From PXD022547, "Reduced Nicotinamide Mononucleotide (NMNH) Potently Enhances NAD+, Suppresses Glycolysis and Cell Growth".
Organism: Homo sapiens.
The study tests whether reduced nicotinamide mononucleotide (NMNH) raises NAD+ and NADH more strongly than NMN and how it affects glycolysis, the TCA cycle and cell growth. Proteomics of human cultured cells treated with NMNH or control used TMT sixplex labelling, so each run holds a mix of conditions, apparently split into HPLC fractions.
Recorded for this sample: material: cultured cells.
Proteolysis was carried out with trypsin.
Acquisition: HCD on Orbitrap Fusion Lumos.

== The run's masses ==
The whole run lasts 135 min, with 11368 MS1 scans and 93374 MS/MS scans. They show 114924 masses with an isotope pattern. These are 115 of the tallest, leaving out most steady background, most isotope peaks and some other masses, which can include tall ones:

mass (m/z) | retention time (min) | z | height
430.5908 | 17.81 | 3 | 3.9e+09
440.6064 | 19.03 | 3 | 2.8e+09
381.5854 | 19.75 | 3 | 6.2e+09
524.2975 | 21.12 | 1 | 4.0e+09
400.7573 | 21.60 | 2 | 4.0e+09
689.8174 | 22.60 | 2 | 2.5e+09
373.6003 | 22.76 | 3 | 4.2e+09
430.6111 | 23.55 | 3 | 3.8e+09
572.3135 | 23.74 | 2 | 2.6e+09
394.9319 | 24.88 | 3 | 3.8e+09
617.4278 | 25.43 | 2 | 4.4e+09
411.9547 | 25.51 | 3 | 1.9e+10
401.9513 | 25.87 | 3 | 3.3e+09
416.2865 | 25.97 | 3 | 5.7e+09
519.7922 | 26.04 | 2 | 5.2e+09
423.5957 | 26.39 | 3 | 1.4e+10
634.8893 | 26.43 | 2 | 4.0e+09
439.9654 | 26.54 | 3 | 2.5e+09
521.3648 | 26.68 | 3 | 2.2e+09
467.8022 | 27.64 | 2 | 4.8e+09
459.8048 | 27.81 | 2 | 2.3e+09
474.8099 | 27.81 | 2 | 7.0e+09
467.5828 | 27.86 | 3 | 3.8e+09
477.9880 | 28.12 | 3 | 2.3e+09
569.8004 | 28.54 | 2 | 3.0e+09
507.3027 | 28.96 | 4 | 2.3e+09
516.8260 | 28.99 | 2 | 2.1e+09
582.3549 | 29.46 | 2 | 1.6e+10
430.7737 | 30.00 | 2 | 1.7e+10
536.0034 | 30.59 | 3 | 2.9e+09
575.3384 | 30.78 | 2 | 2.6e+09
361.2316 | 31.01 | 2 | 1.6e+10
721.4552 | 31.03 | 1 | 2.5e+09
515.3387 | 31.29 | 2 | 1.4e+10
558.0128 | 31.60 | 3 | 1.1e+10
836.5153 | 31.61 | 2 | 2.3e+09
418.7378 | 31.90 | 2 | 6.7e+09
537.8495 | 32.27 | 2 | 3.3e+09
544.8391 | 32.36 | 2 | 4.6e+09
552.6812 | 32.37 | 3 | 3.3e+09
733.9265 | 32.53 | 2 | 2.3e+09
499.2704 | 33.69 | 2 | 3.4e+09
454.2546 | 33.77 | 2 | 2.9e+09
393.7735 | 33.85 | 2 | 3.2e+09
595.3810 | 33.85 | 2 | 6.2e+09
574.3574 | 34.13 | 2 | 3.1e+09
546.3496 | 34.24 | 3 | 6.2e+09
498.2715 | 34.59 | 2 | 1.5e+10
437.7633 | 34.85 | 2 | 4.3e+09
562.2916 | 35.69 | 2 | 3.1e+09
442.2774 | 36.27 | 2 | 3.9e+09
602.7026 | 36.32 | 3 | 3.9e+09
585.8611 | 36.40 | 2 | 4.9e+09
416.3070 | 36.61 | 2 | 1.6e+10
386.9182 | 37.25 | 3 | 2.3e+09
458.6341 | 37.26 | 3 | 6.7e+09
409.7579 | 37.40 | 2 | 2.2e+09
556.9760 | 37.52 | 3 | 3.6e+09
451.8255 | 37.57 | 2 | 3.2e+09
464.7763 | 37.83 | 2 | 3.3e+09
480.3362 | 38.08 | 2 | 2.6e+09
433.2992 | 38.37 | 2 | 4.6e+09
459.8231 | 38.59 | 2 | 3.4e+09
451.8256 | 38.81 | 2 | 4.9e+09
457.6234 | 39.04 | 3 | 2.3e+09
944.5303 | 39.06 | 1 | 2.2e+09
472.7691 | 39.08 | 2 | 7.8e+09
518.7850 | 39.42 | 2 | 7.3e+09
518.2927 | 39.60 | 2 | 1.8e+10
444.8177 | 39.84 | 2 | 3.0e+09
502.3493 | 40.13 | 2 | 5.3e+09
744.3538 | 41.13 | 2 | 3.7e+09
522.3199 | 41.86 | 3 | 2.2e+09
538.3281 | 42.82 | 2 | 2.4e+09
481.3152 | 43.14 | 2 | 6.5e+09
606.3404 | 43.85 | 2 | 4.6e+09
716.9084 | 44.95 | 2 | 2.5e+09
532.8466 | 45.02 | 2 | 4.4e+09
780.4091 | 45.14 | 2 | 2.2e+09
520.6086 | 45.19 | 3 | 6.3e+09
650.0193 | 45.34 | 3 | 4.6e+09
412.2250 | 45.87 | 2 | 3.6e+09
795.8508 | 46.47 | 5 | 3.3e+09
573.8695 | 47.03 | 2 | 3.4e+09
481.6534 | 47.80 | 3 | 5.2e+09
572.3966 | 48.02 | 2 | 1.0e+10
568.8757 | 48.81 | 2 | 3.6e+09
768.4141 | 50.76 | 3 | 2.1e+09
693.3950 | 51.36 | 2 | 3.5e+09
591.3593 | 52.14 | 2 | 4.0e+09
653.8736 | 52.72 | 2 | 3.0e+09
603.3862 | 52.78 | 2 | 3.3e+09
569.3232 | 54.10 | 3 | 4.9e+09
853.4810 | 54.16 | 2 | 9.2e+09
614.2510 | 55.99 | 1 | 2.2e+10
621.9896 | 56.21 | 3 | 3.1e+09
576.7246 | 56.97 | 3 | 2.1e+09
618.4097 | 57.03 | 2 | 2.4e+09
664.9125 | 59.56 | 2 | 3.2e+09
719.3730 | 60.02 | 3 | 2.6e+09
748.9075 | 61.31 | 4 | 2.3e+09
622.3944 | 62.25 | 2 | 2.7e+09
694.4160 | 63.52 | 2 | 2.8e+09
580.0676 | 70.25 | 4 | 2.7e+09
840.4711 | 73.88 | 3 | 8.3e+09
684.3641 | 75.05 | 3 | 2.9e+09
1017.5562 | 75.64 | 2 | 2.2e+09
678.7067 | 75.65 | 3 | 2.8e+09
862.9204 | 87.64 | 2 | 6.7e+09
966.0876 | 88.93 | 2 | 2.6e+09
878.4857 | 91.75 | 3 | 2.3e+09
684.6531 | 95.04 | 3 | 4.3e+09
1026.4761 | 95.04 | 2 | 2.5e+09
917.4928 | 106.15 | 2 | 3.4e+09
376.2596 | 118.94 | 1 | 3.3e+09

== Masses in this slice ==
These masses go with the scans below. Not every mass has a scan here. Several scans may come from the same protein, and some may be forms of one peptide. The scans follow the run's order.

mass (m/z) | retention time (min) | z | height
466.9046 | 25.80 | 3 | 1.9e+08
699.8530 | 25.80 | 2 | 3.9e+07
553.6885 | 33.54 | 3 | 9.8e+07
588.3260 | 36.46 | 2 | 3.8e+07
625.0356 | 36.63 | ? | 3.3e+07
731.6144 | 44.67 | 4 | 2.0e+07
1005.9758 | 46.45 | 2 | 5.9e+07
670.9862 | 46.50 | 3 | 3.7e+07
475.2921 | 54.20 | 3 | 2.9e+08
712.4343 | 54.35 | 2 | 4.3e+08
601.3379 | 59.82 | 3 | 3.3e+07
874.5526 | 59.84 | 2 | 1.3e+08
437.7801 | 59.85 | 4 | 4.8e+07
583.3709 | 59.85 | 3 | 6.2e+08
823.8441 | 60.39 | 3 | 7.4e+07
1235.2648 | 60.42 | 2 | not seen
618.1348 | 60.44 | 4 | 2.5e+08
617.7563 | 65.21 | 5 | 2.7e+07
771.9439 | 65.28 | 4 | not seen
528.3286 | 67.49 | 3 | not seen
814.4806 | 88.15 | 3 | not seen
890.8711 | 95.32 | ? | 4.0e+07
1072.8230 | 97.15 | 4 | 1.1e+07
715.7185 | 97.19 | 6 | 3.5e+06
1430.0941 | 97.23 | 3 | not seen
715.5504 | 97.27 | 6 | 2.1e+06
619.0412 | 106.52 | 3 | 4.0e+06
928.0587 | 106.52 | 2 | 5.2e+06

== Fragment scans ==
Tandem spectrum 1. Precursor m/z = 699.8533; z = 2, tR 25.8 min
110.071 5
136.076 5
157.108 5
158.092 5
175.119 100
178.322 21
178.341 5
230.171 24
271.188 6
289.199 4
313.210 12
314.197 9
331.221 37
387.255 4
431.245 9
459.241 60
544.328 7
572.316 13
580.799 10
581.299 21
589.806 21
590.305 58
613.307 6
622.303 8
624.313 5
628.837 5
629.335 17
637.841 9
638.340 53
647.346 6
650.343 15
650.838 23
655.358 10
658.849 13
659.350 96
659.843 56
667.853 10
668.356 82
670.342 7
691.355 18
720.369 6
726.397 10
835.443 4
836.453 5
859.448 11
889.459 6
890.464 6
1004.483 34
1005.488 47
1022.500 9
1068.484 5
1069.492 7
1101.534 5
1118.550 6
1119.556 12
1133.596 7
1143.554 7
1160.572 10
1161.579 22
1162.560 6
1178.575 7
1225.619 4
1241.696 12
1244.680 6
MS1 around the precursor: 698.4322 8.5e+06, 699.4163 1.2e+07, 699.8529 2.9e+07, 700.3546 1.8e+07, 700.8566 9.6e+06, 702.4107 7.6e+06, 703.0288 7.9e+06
Match: (tmt)-GGDLM(ox)AYDRR
Probability: 90%
Labelled peaks: 136.076 = immonium Y | 157.108 = y1-18 | 158.092 = y1-17 | 175.119 = y1 | 230.171 = intact tag | 313.210 = y2-18 | 314.197 = y2-17 | 331.221 = y2 | 431.245 = a3 | 459.241 = b3 | 544.328 = a4 | 572.316 = b4 | 655.358 = b5-64 | 667.853 = precursor-64^2+ | 726.397 = b6-64 | 889.459 = b7-64 | 890.464 = b7-64 isotope | 1004.483 = b8-64 | 1068.484 = b8

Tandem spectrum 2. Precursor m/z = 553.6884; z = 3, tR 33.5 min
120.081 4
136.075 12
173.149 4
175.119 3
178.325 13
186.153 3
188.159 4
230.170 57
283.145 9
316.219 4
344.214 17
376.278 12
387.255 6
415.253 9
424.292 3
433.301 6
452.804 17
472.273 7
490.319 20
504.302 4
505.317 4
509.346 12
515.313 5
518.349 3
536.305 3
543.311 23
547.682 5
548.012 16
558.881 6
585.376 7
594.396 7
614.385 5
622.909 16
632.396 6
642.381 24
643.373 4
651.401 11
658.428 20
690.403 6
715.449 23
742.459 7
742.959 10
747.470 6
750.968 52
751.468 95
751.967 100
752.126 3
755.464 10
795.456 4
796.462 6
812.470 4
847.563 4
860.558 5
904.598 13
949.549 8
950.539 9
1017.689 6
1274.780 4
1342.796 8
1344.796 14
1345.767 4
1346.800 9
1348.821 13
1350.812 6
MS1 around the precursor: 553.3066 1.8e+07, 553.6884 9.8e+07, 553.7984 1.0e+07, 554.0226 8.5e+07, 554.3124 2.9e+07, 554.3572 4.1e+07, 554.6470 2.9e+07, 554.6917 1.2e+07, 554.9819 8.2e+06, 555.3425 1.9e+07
Match: (tmt)-NAGAVIGK(tmt)GGK(tmt)
Probability: 99%
Labelled peaks: 230.170 = intact tag | 316.219 = a1 | 344.214 = b1 | 376.278 = y1 | 387.255 = a2 | 415.253 = b2 | 424.292 = y4^2+ | 433.301 = y2 | 452.804 = y5^2+ | 472.273 = b3 | 490.319 = y3 | 509.346 = y6^2+ | 515.313 = a4 | 543.311 = b4 | 547.682 = precursor-18^3+ | 548.012 = precursor-17^3+ | 558.881 = y7^2+ | 585.376 = b8^2+ | 594.396 = y8^2+ | 614.385 = a5 | 622.909 = y9^2+ | 642.381 = b5 | 658.428 = y10^2+ | 755.464 = b6 | 795.456 = b7-17 | 904.598 = y5 | 1017.689 = y6

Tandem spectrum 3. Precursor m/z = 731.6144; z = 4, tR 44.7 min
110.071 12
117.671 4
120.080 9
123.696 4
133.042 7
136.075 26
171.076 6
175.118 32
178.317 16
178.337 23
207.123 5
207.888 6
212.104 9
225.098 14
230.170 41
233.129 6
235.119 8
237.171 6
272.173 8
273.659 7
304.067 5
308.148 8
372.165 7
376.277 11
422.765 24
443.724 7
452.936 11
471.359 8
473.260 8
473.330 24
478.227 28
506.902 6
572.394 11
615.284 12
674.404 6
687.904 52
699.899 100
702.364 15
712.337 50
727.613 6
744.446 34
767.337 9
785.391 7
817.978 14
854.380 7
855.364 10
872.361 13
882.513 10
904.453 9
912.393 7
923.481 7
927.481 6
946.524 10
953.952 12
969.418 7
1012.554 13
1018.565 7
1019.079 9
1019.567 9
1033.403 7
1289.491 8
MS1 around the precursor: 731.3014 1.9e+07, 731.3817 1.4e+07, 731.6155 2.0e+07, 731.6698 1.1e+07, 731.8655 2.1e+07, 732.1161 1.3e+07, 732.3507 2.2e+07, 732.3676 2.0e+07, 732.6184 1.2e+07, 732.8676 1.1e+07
Match: (tmt)-ENTQTTIK(tmt)LFQEC(cam)C(cam)PHSTDR
Probability: 99%
Labelled peaks: 110.071 = immonium H | 120.080 = immonium F | 133.042 = immonium C(cam) | 175.118 = y1 | 230.170 = intact tag | 308.148 = y5^2+ | 473.260 = b2 | 478.227 = y4 | 572.394 = internal TIK(tmt) | 615.284 = y5 | 687.904 = b8^2+ | 702.364 = b4 | 712.337 = y6 | 744.446 = b9^2+ | 785.391 = b5-18 | 817.978 = b10^2+ | 872.361 = y7 | 904.453 = b6 | 946.524 = b12^2+ | 953.952 = y13^2+ | 1289.491 = y10

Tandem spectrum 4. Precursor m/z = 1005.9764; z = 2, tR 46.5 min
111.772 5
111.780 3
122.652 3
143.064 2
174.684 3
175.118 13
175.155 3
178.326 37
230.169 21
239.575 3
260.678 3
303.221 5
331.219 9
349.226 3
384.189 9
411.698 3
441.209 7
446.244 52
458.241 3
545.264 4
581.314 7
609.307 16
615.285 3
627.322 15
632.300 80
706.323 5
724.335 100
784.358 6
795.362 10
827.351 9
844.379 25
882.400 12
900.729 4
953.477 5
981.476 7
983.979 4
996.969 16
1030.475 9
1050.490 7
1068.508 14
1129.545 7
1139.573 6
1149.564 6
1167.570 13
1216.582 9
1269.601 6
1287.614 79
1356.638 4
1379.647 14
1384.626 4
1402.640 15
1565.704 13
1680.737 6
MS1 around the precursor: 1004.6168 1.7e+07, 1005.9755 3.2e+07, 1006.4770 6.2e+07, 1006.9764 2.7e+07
Match: (tmt)-TDYN(deam)ASVSVPDSSGPER
Probability: 99%
Labelled peaks: 175.118 = y1 | 230.169 = intact tag | 303.221 = a1 | 331.219 = b1 | 384.189 = y3-17 | 441.209 = y4-17 | 446.244 = b2 | 458.241 = y4 | 545.264 = y5 | 581.314 = a3 | 609.307 = b3 | 632.300 = y6 | 706.323 = b4-18 | 724.335 = b4 | 795.362 = b5 | 827.351 = y8-17 | 844.379 = y8 | 882.400 = b6 | 953.477 = a7 | 981.476 = b7 | 996.969 = precursor-18^2+ | 1030.475 = y10 | 1050.490 = b8-18 | 1068.508 = b8 | 1129.545 = y11 | 1139.573 = a9 | 1149.564 = b9-18 | 1167.570 = b9 | 1216.582 = y12 | 1269.601 = y13-18 | 1287.614 = y13 | 1379.647 = b11 | 1384.626 = y14-18 | 1402.640 = y14 | 1565.704 = y15 | 1680.737 = y16

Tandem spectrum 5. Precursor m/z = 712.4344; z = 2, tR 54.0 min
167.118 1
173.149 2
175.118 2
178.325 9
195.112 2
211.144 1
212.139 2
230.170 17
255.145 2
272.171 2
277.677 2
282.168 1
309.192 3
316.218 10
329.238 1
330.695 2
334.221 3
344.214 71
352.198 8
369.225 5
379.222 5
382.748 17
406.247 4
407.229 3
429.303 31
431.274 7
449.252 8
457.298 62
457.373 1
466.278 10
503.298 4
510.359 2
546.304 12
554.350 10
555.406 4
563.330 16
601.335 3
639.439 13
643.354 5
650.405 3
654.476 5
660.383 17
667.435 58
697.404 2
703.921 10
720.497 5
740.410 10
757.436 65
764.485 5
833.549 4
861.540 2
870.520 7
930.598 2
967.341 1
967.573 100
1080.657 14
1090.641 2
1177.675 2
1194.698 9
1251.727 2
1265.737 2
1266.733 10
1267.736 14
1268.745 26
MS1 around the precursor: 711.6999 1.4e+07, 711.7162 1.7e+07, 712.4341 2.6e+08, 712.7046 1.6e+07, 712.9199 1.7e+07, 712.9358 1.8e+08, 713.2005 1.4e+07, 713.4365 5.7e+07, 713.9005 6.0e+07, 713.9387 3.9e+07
Match: (tmt)-NLPLPPPPPPR
Probability: 99%
Labelled peaks: 167.118 = internal PP-28 | 175.118 = y1 | 195.112 = internal PP | 211.144 = internal LP | 230.170 = intact tag | 255.145 = y2-17 | 272.171 = y2 | 282.168 = y5^2+ | 316.218 = a1 | 330.695 = y6^2+ | 344.214 = b1 | 352.198 = y3-17 | 369.225 = y3 | 379.222 = y7^2+ | 429.303 = a2 | 449.252 = y4-17 | 457.298 = b2 | 466.278 = y4 | 546.304 = y5-17 | 554.350 = b3 | 563.330 = y5 | 639.439 = a4 | 643.354 = y6-17 | 650.405 = b4-17 | 660.383 = y6 | 667.435 = b4 | 703.921 = precursor-17^2+ | 740.410 = y7-17 | 757.436 = y7 | 764.485 = b5 | 833.549 = a6 | 861.540 = b6 | 870.520 = y8 | 967.573 = y9 | 1080.657 = y10

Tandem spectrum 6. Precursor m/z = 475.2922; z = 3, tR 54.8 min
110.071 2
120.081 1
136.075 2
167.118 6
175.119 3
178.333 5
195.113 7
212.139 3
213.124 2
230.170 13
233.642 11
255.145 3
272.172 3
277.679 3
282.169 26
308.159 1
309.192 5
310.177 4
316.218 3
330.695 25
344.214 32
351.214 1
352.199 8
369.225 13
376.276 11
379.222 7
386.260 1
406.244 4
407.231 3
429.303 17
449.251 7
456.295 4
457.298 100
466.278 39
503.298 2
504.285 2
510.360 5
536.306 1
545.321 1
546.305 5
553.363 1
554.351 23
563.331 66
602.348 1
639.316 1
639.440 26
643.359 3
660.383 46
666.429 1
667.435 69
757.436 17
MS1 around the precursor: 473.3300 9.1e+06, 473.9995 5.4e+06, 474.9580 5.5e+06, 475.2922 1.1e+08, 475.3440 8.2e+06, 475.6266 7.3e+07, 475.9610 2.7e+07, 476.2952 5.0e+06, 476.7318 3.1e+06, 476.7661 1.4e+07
Same neutral mass as scan 5, in a different charge state. The peaks in common include scan 5's y3, y4, y5, y5^2+, y6, y6^2+, y7 and y7^2+.
Match: (tmt)-NLPLPPPPPPR
Probability: 99%
Labelled peaks: 167.118 = internal PP-28 | 175.119 = y1 | 195.113 = internal PP | 230.170 = intact tag | 233.642 = y4^2+ | 255.145 = y2-17 | 272.172 = y2 | 282.169 = y5^2+ | 316.218 = a1 | 330.695 = y6^2+ | 344.214 = b1 | 351.214 = y3-18 | 352.199 = y3-17 | 369.225 = y3 | 379.222 = y7^2+ | 429.303 = a2 | 449.251 = y4-17 | 457.298 = b2 | 466.278 = y4 | 546.305 = y5-17 | 554.351 = b3 | 563.331 = y5 | 639.440 = a4 | 643.359 = y6-17 | 660.383 = y6 | 667.435 = b4 | 757.436 = y7

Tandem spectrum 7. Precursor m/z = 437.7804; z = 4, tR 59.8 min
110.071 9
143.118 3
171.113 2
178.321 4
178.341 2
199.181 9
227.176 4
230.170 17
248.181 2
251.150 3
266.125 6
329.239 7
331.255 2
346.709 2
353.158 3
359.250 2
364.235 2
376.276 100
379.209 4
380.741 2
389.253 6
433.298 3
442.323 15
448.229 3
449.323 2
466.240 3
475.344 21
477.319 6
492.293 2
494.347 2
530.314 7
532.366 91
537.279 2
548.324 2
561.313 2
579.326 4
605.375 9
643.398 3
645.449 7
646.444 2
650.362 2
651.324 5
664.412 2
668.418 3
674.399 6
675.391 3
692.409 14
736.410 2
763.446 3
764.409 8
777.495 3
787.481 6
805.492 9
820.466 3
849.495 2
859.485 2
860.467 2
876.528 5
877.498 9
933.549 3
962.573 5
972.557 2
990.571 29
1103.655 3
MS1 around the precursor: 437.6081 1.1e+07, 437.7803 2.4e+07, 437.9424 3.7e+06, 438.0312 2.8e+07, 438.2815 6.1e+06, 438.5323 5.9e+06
Match: LLIHQSLAGGIIGVK(tmt)
Probability: 99%
Labelled peaks: 110.071 = immonium H | 143.118 = internal GI-28 | 171.113 = internal GI | 199.181 = a2 | 227.176 = b2 | 230.170 = intact tag | 251.150 = internal IH | 266.125 = internal HQ | 346.709 = b6^2+ | 353.158 = internal HQS | 359.250 = y1-17 | 364.235 = internal LIH | 376.276 = y1 | 379.209 = internal IHQ | 449.323 = a4 | 466.240 = internal IHQS | 475.344 = y2 | 477.319 = b4 | 492.293 = internal LIHQ | 532.366 = y3 | 605.375 = b5 | 645.449 = y4 | 664.412 = a6 | 674.399 = b6-18 | 692.409 = b6 | 777.495 = a7 | 787.481 = b7-18 | 805.492 = b7 | 876.528 = b8 | 933.549 = b9 | 962.573 = a10 | 972.557 = b10-18 | 990.571 = b10 | 1103.655 = b11

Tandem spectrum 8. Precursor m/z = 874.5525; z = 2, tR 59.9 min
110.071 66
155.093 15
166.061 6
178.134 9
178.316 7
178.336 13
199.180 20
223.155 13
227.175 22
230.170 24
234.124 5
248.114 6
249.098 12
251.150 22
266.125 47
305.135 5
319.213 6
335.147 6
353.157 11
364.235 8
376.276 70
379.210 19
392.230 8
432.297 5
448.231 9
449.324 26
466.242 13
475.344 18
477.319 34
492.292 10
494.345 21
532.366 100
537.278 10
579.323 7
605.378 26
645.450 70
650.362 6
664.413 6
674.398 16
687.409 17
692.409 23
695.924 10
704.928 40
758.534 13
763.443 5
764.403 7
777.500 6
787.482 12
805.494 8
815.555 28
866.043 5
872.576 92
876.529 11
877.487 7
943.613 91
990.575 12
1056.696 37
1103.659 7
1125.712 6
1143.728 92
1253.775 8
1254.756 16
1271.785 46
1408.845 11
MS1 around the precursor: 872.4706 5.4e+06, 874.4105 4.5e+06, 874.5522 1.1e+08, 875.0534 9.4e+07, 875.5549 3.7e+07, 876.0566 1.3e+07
The same neutral mass as scan 7, at another charge and at about the same time. Recurring here: that scan's b7, b8, b10, b11, y1, y2, y3 and y4.
Match: LLIHQSLAGGIIGVK(tmt)
Probability: 99%
Labelled peaks: 110.071 = immonium H | 199.180 = a2 | 223.155 = internal IH-28 | 227.175 = b2 | 230.170 = intact tag | 251.150 = internal IH | 266.125 = internal HQ | 335.147 = internal HQS-18 | 353.157 = internal HQS | 364.235 = internal LIH | 376.276 = y1 | 379.210 = internal IHQ | 449.324 = a4 | 466.242 = internal IHQS | 475.344 = y2 | 477.319 = b4 | 492.292 = internal LIHQ | 532.366 = y3 | 605.378 = b5 | 645.450 = y4 | 664.413 = a6 | 674.398 = b6-18 | 692.409 = b6 | 695.924 = y12-18^2+ | 704.928 = y12^2+ | 758.534 = y5 | 777.500 = a7 | 787.482 = b7-18 | 805.494 = b7 | 815.555 = y6 | 866.043 = precursor-17^2+ | 872.576 = y7 | 876.529 = b8 | 943.613 = y8 | 990.575 = b10 | 1056.696 = y9 | 1103.659 = b11 | 1125.712 = y10-18 | 1143.728 = y10 | 1253.775 = y11-18 | 1254.756 = y11-17 | 1271.785 = y11 | 1408.845 = y12

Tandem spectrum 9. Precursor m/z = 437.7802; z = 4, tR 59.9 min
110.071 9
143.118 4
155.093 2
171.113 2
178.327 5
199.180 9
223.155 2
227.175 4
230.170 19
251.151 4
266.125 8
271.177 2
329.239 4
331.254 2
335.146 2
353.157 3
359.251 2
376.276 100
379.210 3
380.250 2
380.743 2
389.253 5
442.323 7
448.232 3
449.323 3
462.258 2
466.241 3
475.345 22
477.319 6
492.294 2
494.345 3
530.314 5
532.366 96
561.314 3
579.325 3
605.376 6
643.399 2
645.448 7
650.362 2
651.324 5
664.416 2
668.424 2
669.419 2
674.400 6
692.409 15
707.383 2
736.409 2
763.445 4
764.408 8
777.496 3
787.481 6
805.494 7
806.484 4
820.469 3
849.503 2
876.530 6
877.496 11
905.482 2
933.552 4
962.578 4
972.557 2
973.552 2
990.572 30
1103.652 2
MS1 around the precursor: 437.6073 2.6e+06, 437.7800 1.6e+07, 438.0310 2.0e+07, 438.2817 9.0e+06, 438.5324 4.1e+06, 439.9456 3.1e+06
The same precursor as scan 7 and at about the same time. Shared peaks include that scan's b8, b9, b10, b11, y1, y2, y3 and y4.
Match: LLIHQSLAGGIIGVK(tmt)
Probability: 99%
Labelled peaks: 110.071 = immonium H | 143.118 = internal GI-28 | 171.113 = internal GI | 199.180 = a2 | 223.155 = internal IH-28 | 227.175 = b2 | 230.170 = intact tag | 251.151 = internal IH | 266.125 = internal HQ | 335.146 = internal HQS-18 | 353.157 = internal HQS | 359.251 = y1-17 | 376.276 = y1 | 379.210 = internal IHQ | 449.323 = a4 | 466.241 = internal IHQS | 475.345 = y2 | 477.319 = b4 | 492.294 = internal LIHQ | 532.366 = y3 | 605.376 = b5 | 645.448 = y4 | 664.416 = a6 | 674.400 = b6-18 | 692.409 = b6 | 777.496 = a7 | 787.481 = b7-18 | 805.494 = b7 | 876.530 = b8 | 933.552 = b9 | 962.578 = a10 | 972.557 = b10-18 | 973.552 = b10-17 | 990.572 = b10 | 1103.652 = b11

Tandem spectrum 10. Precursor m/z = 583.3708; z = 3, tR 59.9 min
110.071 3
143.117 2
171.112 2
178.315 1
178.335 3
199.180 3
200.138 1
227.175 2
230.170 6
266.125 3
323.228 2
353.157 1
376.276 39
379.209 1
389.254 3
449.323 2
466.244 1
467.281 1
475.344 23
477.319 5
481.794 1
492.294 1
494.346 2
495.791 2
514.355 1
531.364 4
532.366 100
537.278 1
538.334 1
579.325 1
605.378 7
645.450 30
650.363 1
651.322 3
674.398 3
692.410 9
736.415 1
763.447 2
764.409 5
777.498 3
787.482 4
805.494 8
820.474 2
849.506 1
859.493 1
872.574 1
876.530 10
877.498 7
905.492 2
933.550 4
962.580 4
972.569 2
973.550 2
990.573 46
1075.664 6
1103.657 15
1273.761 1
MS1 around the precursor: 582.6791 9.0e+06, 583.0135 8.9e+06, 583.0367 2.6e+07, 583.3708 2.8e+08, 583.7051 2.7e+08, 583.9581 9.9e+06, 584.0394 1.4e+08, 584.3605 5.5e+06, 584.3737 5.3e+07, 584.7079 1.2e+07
Same neutral mass as scan 8, at another charge and at about the same time. Recurring here: that scan's b8, b10, b11, y1, y2, y3, y4 and y7.
Match: LLIHQSLAGGIIGVK(tmt)
Probability: 99%
Labelled peaks: 110.071 = immonium H | 143.117 = internal GI-28 | 171.112 = internal GI | 199.180 = a2 | 227.175 = b2 | 230.170 = intact tag | 266.125 = internal HQ | 323.228 = y4^2+ | 353.157 = internal HQS | 376.276 = y1 | 379.209 = internal IHQ | 449.323 = a4 | 466.244 = internal IHQS | 467.281 = b9^2+ | 475.344 = y2 | 477.319 = b4 | 492.294 = internal LIHQ | 495.791 = b10^2+ | 514.355 = y3-18 | 532.366 = y3 | 605.378 = b5 | 645.450 = y4 | 674.398 = b6-18 | 692.410 = b6 | 777.498 = a7 | 787.482 = b7-18 | 805.494 = b7 | 872.574 = y7 | 876.530 = b8 | 933.550 = b9 | 962.580 = a10 | 972.569 = b10-18 | 973.550 = b10-17 | 990.573 = b10 | 1075.664 = a11 | 1103.657 = b11 | 1273.761 = b13

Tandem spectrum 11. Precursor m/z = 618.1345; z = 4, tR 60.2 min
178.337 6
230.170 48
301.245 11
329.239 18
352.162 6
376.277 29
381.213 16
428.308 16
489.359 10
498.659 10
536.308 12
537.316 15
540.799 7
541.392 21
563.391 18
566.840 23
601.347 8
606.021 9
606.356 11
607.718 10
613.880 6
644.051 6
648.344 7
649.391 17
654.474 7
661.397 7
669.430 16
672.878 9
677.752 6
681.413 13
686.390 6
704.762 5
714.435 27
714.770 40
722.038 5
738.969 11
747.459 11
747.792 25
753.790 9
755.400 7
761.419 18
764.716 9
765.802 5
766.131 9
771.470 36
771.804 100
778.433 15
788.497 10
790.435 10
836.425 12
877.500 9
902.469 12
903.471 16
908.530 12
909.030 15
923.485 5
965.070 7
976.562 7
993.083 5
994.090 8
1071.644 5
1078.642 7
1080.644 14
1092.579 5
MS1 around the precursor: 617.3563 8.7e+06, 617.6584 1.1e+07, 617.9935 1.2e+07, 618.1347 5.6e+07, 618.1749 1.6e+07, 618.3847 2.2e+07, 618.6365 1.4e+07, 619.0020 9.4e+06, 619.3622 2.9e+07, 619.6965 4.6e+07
Match: (tmt)-VVLIGGK(tmt)PDRVVEC(cam)IK(tmt)
Probability: 99%
Labelled peaks: 230.170 = intact tag | 301.245 = a1 | 329.239 = b1 | 376.277 = y1 | 428.308 = b2 | 489.359 = y2 | 498.659 = b10^3+ | 541.392 = b3 | 563.391 = b7^2+ | 566.840 = y7^2+ | 606.021 = y12^3+ | 606.356 = y12^3+ isotope | 607.718 = b13^3+ | 613.880 = precursor-17^4+ | 649.391 = y3 | 654.474 = b4 | 669.430 = b9^2+ | 672.878 = y9^2+ | 681.413 = y14^3+ | 714.435 = y15^3+ | 714.770 = y15^3+ isotope | 738.969 = b10-17^2+ | 778.433 = y4 | 788.497 = b11-17^2+ | 877.500 = y5 | 908.530 = y12^2+ | 909.030 = y12^2+ isotope | 965.070 = y13^2+ | 976.562 = y6

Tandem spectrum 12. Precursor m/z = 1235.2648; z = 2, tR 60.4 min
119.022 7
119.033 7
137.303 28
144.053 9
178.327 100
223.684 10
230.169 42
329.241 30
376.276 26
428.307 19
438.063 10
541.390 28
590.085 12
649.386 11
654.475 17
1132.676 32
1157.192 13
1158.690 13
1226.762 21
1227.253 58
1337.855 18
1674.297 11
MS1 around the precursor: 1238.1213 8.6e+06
The same neutral mass as scan 11, at another charge and at about the same time. The peaks in common include that scan's b1, b2, b3, b4, y1 and y3.
Match: (tmt)-VVLIGGK(tmt)PDRVVEC(cam)IK(tmt)
Probability: 90%
Labelled peaks: 230.169 = intact tag | 329.241 = b1 | 376.276 = y1 | 428.307 = b2 | 541.390 = b3 | 649.386 = y3 | 654.475 = b4 | 1132.676 = y7 | 1226.762 = precursor-17^2+ | 1337.855 = b9

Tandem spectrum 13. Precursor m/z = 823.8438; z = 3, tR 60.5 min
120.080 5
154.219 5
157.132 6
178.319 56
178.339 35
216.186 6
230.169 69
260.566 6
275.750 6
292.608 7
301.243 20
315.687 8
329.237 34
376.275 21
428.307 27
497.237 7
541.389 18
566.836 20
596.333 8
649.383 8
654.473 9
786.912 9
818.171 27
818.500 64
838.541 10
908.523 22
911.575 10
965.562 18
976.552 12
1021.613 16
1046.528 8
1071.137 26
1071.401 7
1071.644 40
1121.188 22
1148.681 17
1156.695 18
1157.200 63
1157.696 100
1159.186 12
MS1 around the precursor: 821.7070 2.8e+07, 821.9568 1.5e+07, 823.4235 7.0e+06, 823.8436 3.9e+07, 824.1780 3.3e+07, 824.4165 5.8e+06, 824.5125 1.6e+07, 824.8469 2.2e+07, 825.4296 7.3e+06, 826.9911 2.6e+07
The same neutral mass as scan 11, in a different charge state and at about the same time. Recurring here: that scan's b2, b3, b4, y1, y3, y6, y7^2+ and y12^2+.
Match: (tmt)-VVLIGGK(tmt)PDRVVEC(cam)IK(tmt)
Probability: 99%
Labelled peaks: 230.169 = intact tag | 301.243 = a1 | 329.237 = b1 | 376.275 = y1 | 428.307 = b2 | 541.389 = b3 | 566.836 = y7^2+ | 649.383 = y3 | 654.473 = b4 | 818.171 = precursor-17^3+ | 818.500 = precursor-17^3+ isotope | 908.523 = y12^2+ | 976.552 = y6 | 1021.613 = y14^2+ | 1071.137 = y15^2+ | 1071.644 = y15^2+ isotope

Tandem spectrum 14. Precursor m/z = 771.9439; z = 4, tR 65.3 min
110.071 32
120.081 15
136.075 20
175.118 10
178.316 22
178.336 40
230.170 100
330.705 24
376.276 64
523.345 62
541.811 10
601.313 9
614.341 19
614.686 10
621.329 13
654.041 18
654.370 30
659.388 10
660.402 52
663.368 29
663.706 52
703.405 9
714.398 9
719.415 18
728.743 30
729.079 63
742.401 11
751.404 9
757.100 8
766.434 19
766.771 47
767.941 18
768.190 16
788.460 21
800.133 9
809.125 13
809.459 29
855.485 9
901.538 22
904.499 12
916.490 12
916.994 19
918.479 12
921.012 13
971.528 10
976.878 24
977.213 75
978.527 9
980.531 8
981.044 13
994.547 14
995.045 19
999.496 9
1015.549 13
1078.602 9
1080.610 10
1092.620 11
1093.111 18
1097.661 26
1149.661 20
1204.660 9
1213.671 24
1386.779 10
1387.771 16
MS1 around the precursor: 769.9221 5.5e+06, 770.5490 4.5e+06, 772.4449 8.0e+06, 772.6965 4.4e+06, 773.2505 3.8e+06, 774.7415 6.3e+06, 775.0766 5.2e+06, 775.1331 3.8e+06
Match: (tmt)-MYK(tmt)AEC(cam)LEK(tmt)FPVIQHFK(tmt)
Probability: 99%
Labelled peaks: 110.071 = immonium H | 120.081 = immonium F | 136.075 = immonium Y | 230.170 = intact tag | 330.705 = y3^2+ | 376.276 = y1 | 523.345 = y2 | 614.341 = b9^3+ | 621.329 = b6^2+ | 660.402 = y3 | 663.368 = b10^3+ | 663.706 = b10^3+ isotope | 728.743 = b12^3+ | 729.079 = b12^3+ isotope | 766.434 = b13^3+ | 766.771 = b13^3+ isotope | 788.460 = y4 | 809.125 = b14^3+ | 809.459 = b14^3+ isotope | 901.538 = y5 | 921.012 = b9^2+ | 994.547 = b10^2+ | 995.045 = b10^2+ isotope | 1092.620 = b12^2+ | 1097.661 = y7 | 1204.660 = b14-17^2+

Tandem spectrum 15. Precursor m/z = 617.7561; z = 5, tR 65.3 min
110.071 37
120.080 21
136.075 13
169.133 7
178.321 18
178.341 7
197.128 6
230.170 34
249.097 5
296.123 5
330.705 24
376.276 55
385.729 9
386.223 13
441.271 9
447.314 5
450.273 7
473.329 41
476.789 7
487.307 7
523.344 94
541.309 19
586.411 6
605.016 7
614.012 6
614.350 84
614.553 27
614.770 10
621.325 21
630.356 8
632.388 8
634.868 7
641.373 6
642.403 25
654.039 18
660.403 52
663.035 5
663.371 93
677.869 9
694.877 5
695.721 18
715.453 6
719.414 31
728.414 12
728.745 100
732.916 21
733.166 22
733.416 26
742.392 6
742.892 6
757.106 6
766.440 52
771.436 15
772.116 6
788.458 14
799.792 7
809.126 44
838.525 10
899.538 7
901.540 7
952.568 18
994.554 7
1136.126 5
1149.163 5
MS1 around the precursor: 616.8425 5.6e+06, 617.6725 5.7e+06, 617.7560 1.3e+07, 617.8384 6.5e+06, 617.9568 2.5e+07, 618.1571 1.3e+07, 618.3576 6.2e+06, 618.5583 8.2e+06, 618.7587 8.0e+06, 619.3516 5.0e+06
The same neutral mass as scan 14, at another charge and at about the same time. Shared peaks include scan 14's b13^3+, b14^3+, y1, y2, y3, y3^2+, y4 and y5.
Match: (tmt)-MYK(tmt)AEC(cam)LEK(tmt)FPVIQHFK(tmt)
Probability: 99%
Labelled peaks: 110.071 = immonium H | 120.080 = immonium F | 136.075 = immonium Y | 169.133 = internal PV-28 | 197.128 = internal PV | 230.170 = intact tag | 330.705 = y3^2+ | 376.276 = y1 | 386.223 = y4-17^2+ | 441.271 = b3^2+ | 476.789 = b4^2+ | 487.307 = internal EK(tmt) | 523.344 = y2 | 541.309 = b5^2+ | 614.350 = b9^3+ | 621.325 = b6^2+ | 660.403 = y3 | 663.371 = b10^3+ | 677.869 = b7^2+ | 695.721 = b11^3+ | 728.745 = b12^3+ | 742.392 = b8^2+ | 742.892 = b8^2+ isotope | 766.440 = b13^3+ | 771.436 = y4-17 | 788.458 = y4 | 809.126 = b14^3+ | 901.540 = y5 | 952.568 = b4 | 994.554 = b10^2+ | 1149.163 = b13^2+

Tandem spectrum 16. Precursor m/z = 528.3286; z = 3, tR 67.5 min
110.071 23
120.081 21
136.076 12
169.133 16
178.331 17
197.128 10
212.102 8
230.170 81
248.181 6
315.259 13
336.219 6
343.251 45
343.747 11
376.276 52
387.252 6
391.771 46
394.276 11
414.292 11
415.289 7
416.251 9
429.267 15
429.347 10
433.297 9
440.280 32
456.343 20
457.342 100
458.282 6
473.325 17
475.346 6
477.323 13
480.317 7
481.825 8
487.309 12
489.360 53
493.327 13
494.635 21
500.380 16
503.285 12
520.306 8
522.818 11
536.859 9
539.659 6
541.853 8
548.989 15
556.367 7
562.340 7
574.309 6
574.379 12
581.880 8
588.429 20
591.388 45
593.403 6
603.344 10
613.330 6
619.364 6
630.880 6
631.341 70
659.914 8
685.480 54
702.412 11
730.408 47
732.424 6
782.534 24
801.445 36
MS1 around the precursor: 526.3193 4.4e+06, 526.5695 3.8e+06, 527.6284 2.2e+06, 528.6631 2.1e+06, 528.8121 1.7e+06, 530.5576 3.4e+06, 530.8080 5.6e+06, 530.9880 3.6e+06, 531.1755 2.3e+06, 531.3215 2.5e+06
Match: (tmt)-WSQVAPPVLK(tmt)
Probability: 99%
Labelled peaks: 230.170 = intact tag | 376.276 = y1 | 391.771 = y5^2+ | 416.251 = b1 | 489.360 = y2 | 503.285 = b2 | 588.429 = y3 | 603.344 = a3 | 613.330 = b3-18 | 631.341 = b3 | 685.480 = y4 | 702.412 = a4 | 730.408 = b4 | 782.534 = y5 | 801.445 = b5

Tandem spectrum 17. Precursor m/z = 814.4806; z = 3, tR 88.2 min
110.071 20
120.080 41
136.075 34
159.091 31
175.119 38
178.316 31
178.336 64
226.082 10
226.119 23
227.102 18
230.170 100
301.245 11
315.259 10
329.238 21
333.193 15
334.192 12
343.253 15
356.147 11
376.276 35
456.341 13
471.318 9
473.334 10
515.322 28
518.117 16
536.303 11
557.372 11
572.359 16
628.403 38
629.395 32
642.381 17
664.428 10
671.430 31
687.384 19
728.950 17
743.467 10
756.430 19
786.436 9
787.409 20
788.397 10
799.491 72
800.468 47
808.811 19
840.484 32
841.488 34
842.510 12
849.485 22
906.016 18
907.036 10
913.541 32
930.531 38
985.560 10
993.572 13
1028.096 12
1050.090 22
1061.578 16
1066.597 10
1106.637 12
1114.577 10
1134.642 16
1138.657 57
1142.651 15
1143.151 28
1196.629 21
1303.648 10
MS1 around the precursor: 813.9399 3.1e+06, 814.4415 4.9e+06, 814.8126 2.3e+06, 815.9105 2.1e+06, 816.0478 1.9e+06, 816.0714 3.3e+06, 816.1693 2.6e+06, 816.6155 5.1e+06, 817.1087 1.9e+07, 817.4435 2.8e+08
Match: (tmt)-LITWLNK(tmt)ELNENQLVR
Probability: 99%
Labelled peaks: 159.091 = immonium W | 175.119 = y1 | 230.170 = intact tag | 315.259 = a1 | 343.253 = b1 | 456.341 = b2 | 515.322 = y4 | 664.428 = b7^2+ | 728.950 = b8^2+ | 743.467 = b4 | 808.811 = precursor-17^3+ | 841.488 = y12-17^2+ | 842.510 = b10^2+ | 907.036 = b11^2+ | 985.560 = y8 | 1028.096 = b13^2+ | 1050.090 = y15^2+ | 1114.577 = y9
Probably mixed in: (tmt)-QLTVQMMQNPQILAALQER, 3+, precursor 814.45. Ions: 572.359 = b3 | 671.430 = b4 | 799.491 = b5 | 913.541 = y8 | 930.531 = b6 | 1138.657 = y10

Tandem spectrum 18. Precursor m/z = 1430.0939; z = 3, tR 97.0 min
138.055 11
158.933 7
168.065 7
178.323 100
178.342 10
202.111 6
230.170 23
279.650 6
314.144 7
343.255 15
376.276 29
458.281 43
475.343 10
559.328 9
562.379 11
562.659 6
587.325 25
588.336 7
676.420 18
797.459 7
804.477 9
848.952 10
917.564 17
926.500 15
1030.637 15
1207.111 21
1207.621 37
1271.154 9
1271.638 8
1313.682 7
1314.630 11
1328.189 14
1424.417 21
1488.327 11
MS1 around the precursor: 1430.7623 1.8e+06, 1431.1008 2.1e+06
Match: (tmt)-IDEPLEGSEDRIITITGTQDQIQNAQYLLQNSVK(tmt)
Probability: 90%
Labelled peaks: 230.170 = intact tag | 314.144 = internal QNA | 343.255 = b1 | 376.276 = y1 | 458.281 = b2 | 475.343 = y2 | 559.328 = a3 | 562.379 = y3 | 587.325 = b3 | 676.420 = y4 | 797.459 = b5 | 804.477 = y5 | 848.952 = b13^2+ | 917.564 = y6 | 926.500 = b6 | 1030.637 = y7 | 1207.111 = b20^2+ | 1207.621 = b20^2+ isotope | 1271.154 = b21^2+ | 1314.630 = b10 | 1424.417 = precursor-17^3+

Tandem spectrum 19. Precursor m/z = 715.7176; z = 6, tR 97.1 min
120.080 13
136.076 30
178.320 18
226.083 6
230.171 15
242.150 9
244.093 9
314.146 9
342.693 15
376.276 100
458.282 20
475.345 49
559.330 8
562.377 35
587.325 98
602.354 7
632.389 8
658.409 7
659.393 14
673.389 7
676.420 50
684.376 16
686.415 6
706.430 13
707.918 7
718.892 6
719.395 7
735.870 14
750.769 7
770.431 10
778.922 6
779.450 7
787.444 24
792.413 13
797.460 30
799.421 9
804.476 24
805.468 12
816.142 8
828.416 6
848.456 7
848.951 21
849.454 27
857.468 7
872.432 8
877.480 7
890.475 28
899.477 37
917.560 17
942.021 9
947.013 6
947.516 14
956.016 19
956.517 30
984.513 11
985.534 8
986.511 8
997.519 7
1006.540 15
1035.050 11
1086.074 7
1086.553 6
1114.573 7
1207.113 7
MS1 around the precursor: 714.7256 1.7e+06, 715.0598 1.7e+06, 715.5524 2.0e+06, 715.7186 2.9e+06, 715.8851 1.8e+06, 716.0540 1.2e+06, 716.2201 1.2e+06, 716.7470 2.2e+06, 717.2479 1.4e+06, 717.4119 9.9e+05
Match: (tmt)-IDEPLEGSEDRIITITGTQDQIQNAQYLLQNSVK(tmt) at M+1
Probability: 95%
Labelled peaks: 136.076 = immonium Y | 230.171 = intact tag | 242.150 = internal QI | 244.093 = internal QD | 314.146 = internal QNA | 376.276 = y1 | 458.282 = b2 | 475.345 = y2 | 559.330 = a3 | 562.377 = y3 | 587.325 = b3 | 658.409 = y4-18 | 659.393 = y4-17 | 676.420 = y4 | 684.376 = b4 | 735.870 = b11^2+ | 779.450 = b5-18 | 787.444 = y5-17 | 792.413 = b12^2+ | 797.460 = b5 | 804.476 = y5 | 848.951 = b13^2+ | 849.454 = b13^2+ isotope | 890.475 = b14-18^2+ | 899.477 = b14^2+ | 917.560 = y6 | 947.013 = b15-18^2+ | 947.516 = b15-18^2+ isotope | 956.016 = b15^2+ | 956.517 = b15^2+ isotope | 1006.540 = b16^2+ | 1035.050 = b17^2+ | 1207.113 = b20^2+

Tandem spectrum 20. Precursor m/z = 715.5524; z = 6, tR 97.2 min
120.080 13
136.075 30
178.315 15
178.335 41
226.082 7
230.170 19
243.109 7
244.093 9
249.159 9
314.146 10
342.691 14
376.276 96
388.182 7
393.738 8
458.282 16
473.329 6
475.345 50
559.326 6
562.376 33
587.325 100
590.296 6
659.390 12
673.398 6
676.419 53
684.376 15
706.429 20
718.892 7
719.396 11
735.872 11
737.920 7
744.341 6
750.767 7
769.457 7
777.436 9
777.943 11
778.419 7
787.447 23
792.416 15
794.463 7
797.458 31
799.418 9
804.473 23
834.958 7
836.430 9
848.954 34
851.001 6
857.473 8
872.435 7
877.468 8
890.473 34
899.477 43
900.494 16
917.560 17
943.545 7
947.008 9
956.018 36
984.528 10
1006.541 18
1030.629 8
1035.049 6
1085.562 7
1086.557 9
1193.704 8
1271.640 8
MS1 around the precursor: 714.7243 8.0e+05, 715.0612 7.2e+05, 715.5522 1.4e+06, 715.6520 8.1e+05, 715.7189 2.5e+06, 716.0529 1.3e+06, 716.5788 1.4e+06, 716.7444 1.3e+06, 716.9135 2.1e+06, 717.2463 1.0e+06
The same neutral mass as scan 18, in a different charge state and at about the same time. Recurring here: that scan's b5, b13^2+, y1, y2, y3, y4, y5 and y6.
Match: (tmt)-IDEPLEGSEDRIITITGTQDQIQNAQYLLQNSVK(tmt)
Probability: 99%
Labelled peaks: 136.075 = immonium Y | 230.170 = intact tag | 243.109 = internal QN | 244.093 = internal QD | 314.146 = internal QNA | 376.276 = y1 | 388.182 = internal TGTQ | 393.738 = y5-18^2+ | 458.282 = b2 | 475.345 = y2 | 559.326 = a3 | 562.376 = y3 | 587.325 = b3 | 659.390 = y4-17 | 676.419 = y4 | 684.376 = b4 | 735.872 = b11^2+ | 787.447 = y5-17 | 792.416 = b12^2+ | 797.458 = b5 | 804.473 = y5 | 848.954 = b13^2+ | 890.473 = b14-18^2+ | 899.477 = b14^2+ | 917.560 = y6 | 947.008 = b15-18^2+ | 956.018 = b15^2+ | 1006.541 = b16^2+ | 1035.049 = b17^2+ | 1085.562 = b18^2+ | 1193.704 = y8

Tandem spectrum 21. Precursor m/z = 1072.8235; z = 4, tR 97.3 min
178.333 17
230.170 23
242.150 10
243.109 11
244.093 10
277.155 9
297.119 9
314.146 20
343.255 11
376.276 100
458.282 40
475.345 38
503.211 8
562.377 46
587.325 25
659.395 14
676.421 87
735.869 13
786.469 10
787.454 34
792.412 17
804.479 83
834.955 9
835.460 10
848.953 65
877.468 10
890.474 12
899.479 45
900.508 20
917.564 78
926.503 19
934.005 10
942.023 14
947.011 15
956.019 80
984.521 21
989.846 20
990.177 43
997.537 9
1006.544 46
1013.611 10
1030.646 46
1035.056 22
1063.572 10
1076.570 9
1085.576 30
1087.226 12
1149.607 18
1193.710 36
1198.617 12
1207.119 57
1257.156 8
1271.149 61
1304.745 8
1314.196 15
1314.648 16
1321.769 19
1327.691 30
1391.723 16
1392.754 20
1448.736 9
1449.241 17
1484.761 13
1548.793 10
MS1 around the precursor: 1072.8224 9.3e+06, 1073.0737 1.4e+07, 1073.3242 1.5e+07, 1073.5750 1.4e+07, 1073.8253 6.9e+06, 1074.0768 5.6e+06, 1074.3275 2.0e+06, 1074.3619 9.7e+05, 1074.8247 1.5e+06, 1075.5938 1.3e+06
The same neutral mass as scan 18, at another charge and at about the same time. Shared peaks include that scan's b21^2+, y1, y2, y3, y4, y5, y6 and y7.
Match: (tmt)-IDEPLEGSEDRIITITGTQDQIQNAQYLLQNSVK(tmt)
Probability: 99%
Labelled peaks: 230.170 = intact tag | 242.150 = internal QI | 243.109 = internal QN | 244.093 = internal QD | 277.155 = internal YL | 314.146 = internal QNA | 343.255 = b1 | 376.276 = y1 | 458.282 = b2 | 475.345 = y2 | 562.377 = y3 | 587.325 = b3 | 659.395 = y4-17 | 676.421 = y4 | 735.869 = b11^2+ | 786.469 = y5-18 | 787.454 = y5-17 | 792.412 = b12^2+ | 804.479 = y5 | 848.953 = b13^2+ | 890.474 = b14-18^2+ | 899.479 = b14^2+ | 917.564 = y6 | 926.503 = b6 | 947.011 = b15-18^2+ | 956.019 = b15^2+ | 997.537 = b16-18^2+ | 1006.544 = b16^2+ | 1030.646 = y7 | 1035.056 = b17^2+ | 1076.570 = b18-18^2+ | 1085.576 = b18^2+ | 1149.607 = b19^2+ | 1193.710 = y8 | 1198.617 = b20-17^2+ | 1207.119 = b20^2+ | 1271.149 = b21^2+ | 1304.745 = y9-17 | 1321.769 = y9 | 1327.691 = b22^2+ | 1391.723 = b23^2+ | 1448.736 = b24^2+ | 1449.241 = b24^2+ isotope

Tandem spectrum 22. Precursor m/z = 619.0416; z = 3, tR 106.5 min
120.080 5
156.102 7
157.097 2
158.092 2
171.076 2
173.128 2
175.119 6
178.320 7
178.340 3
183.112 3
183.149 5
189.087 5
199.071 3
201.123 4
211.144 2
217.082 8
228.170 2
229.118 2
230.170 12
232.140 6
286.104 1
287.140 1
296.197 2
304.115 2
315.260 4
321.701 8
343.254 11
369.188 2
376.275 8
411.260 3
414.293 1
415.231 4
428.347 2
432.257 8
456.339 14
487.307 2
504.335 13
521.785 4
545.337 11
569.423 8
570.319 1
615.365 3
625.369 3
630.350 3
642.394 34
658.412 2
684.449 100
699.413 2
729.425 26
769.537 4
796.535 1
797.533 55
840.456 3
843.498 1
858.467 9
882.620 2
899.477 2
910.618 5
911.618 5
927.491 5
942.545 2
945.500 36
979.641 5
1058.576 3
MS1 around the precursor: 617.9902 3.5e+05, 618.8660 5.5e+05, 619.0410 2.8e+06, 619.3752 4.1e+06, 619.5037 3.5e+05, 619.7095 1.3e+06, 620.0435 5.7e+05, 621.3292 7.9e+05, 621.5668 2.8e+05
Match: (tmt)-IILDLISESPIK(lac)GR
Probability: 75%
Close rivals: anything else (25%)
Labelled peaks: 158.092 = y1-17 | 173.128 = internal IS-28 | 175.119 = y1 | 183.112 = internal IS-18 | 183.149 = internal PI-28 | 189.087 = internal SE-28 | 199.071 = internal SE-18 | 201.123 = internal IS | 211.144 = internal PI | 217.082 = internal SE | 229.118 = internal LD | 230.170 = intact tag | 232.140 = y2 | 286.104 = internal SES-18 | 304.115 = internal SES | 315.260 = a1 | 321.701 = y5^2+ | 343.254 = b1 | 411.260 = internal PIK(lac) | 415.231 = y3-17 | 428.347 = a2 | 432.257 = y3 | 456.339 = b2 | 545.337 = y4 | 569.423 = b3 | 625.369 = y5-17 | 642.394 = y5 | 684.449 = b4 | 729.425 = y6 | 769.537 = a5 | 797.533 = b5 | 840.456 = y7-18 | 858.467 = y7 | 882.620 = a6 | 910.618 = b6 | 911.618 = b6 isotope | 927.491 = y8-18 | 945.500 = y8 | 979.641 = b7-18 | 1058.576 = y9

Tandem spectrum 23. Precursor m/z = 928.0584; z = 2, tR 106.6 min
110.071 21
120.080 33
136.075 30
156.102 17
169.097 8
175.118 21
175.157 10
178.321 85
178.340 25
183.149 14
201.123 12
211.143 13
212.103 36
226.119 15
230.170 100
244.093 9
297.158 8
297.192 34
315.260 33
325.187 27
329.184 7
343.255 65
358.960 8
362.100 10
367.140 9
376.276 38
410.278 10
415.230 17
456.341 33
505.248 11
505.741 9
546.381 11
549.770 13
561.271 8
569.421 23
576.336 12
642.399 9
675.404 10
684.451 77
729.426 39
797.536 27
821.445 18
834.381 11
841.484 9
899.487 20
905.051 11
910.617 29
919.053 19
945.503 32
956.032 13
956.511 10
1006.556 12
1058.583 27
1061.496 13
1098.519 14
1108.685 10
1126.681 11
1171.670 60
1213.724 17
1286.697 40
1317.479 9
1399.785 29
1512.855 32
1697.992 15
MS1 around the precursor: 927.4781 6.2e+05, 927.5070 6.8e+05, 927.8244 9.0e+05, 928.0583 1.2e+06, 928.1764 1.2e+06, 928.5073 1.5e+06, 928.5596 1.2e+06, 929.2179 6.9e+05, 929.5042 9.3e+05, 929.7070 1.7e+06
Match: (tmt)-IILDLISESPIK(lac)GR
Probability: 75%
Close rivals: anything else (25%)
Labelled peaks: 175.118 = y1 | 183.149 = internal PI-28 | 201.123 = internal IS | 211.143 = internal PI | 230.170 = intact tag | 315.260 = a1 | 343.255 = b1 | 415.230 = y3-17 | 456.341 = b2 | 569.421 = b3 | 642.399 = y5 | 684.451 = b4 | 729.426 = y6 | 797.536 = b5 | 910.617 = b6 | 919.053 = precursor-18^2+ | 945.503 = y8 | 1058.583 = y9 | 1108.685 = b8-18 | 1126.681 = b8 | 1171.670 = y10 | 1213.724 = b9 | 1286.697 = y11 | 1399.785 = y12 | 1512.855 = y13

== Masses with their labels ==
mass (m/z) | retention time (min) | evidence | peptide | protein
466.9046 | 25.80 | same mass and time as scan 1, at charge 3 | (tmt)-GGDLM(ox)AYDRR | HNRNPK
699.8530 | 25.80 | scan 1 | (tmt)-GGDLM(ox)AYDRR | HNRNPK
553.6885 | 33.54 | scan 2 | (tmt)-NAGAVIGK(tmt)GGK(tmt) | HNRNPK
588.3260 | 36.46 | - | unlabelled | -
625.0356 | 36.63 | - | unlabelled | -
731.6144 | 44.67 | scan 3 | (tmt)-ENTQTTIK(tmt)LFQEC(cam)C(cam)PHSTDR | HNRNPK
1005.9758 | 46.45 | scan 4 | (tmt)-TDYN(deam)ASVSVPDSSGPER | HNRNPK
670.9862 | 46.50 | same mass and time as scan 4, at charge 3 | (tmt)-TDYN(deam)ASVSVPDSSGPER | HNRNPK
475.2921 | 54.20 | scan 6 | (tmt)-NLPLPPPPPPR | HNRNPK
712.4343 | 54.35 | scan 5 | (tmt)-NLPLPPPPPPR | HNRNPK
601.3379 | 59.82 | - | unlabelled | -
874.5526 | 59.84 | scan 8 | LLIHQSLAGGIIGVK(tmt) | HNRNPK
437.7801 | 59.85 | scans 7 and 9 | LLIHQSLAGGIIGVK(tmt) | HNRNPK
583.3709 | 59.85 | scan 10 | LLIHQSLAGGIIGVK(tmt) | HNRNPK
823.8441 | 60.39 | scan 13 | (tmt)-VVLIGGK(tmt)PDRVVEC(cam)IK(tmt) | HNRNPK
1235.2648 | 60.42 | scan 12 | (tmt)-VVLIGGK(tmt)PDRVVEC(cam)IK(tmt) | HNRNPK
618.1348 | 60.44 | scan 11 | (tmt)-VVLIGGK(tmt)PDRVVEC(cam)IK(tmt) | HNRNPK
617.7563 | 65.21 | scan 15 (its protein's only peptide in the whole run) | (tmt)-MYK(tmt)AEC(cam)LEK(tmt)FPVIQHFK(tmt) | PTPA (rests on one peptide)
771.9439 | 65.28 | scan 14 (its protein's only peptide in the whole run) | (tmt)-MYK(tmt)AEC(cam)LEK(tmt)FPVIQHFK(tmt) | PTPA (rests on one peptide)
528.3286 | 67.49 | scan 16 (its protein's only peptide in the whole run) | (tmt)-WSQVAPPVLK(tmt) | EMC1 (rests on one peptide)
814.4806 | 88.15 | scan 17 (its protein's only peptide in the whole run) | (tmt)-LITWLNK(tmt)ELNENQLVR | SASS6 (rests on one peptide)
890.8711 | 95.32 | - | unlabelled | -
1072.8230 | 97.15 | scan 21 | (tmt)-IDEPLEGSEDRIITITGTQDQIQNAQYLLQNSVK(tmt) | HNRNPK
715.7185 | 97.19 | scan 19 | (tmt)-IDEPLEGSEDRIITITGTQDQIQNAQYLLQNSVK(tmt) at M+1 | HNRNPK
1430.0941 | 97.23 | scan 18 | (tmt)-IDEPLEGSEDRIITITGTQDQIQNAQYLLQNSVK(tmt) | HNRNPK
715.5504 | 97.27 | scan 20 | (tmt)-IDEPLEGSEDRIITITGTQDQIQNAQYLLQNSVK(tmt) | HNRNPK
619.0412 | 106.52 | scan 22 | (tmt)-IILDLISESPIK(lac)GR (uncertain) | HNRNPK, if the peptide is right
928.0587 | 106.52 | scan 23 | (tmt)-IILDLISESPIK(lac)GR (uncertain) | HNRNPK, if the peptide is right

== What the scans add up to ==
- Scans 1, 2, 3, 4, 5, 6, 7, 8, 9, 10, 11, 12, 13, 18, 19, 20 and 21: 8 peptides of Heterogeneous nuclear ribonucleoprotein K (HNRNPK, P61978). These scans cover residues 53-63, 70-86, 149-163, 172-207, 306-326 and 423-456 of its 463 residues. Scans 22 and 23 may belong here too.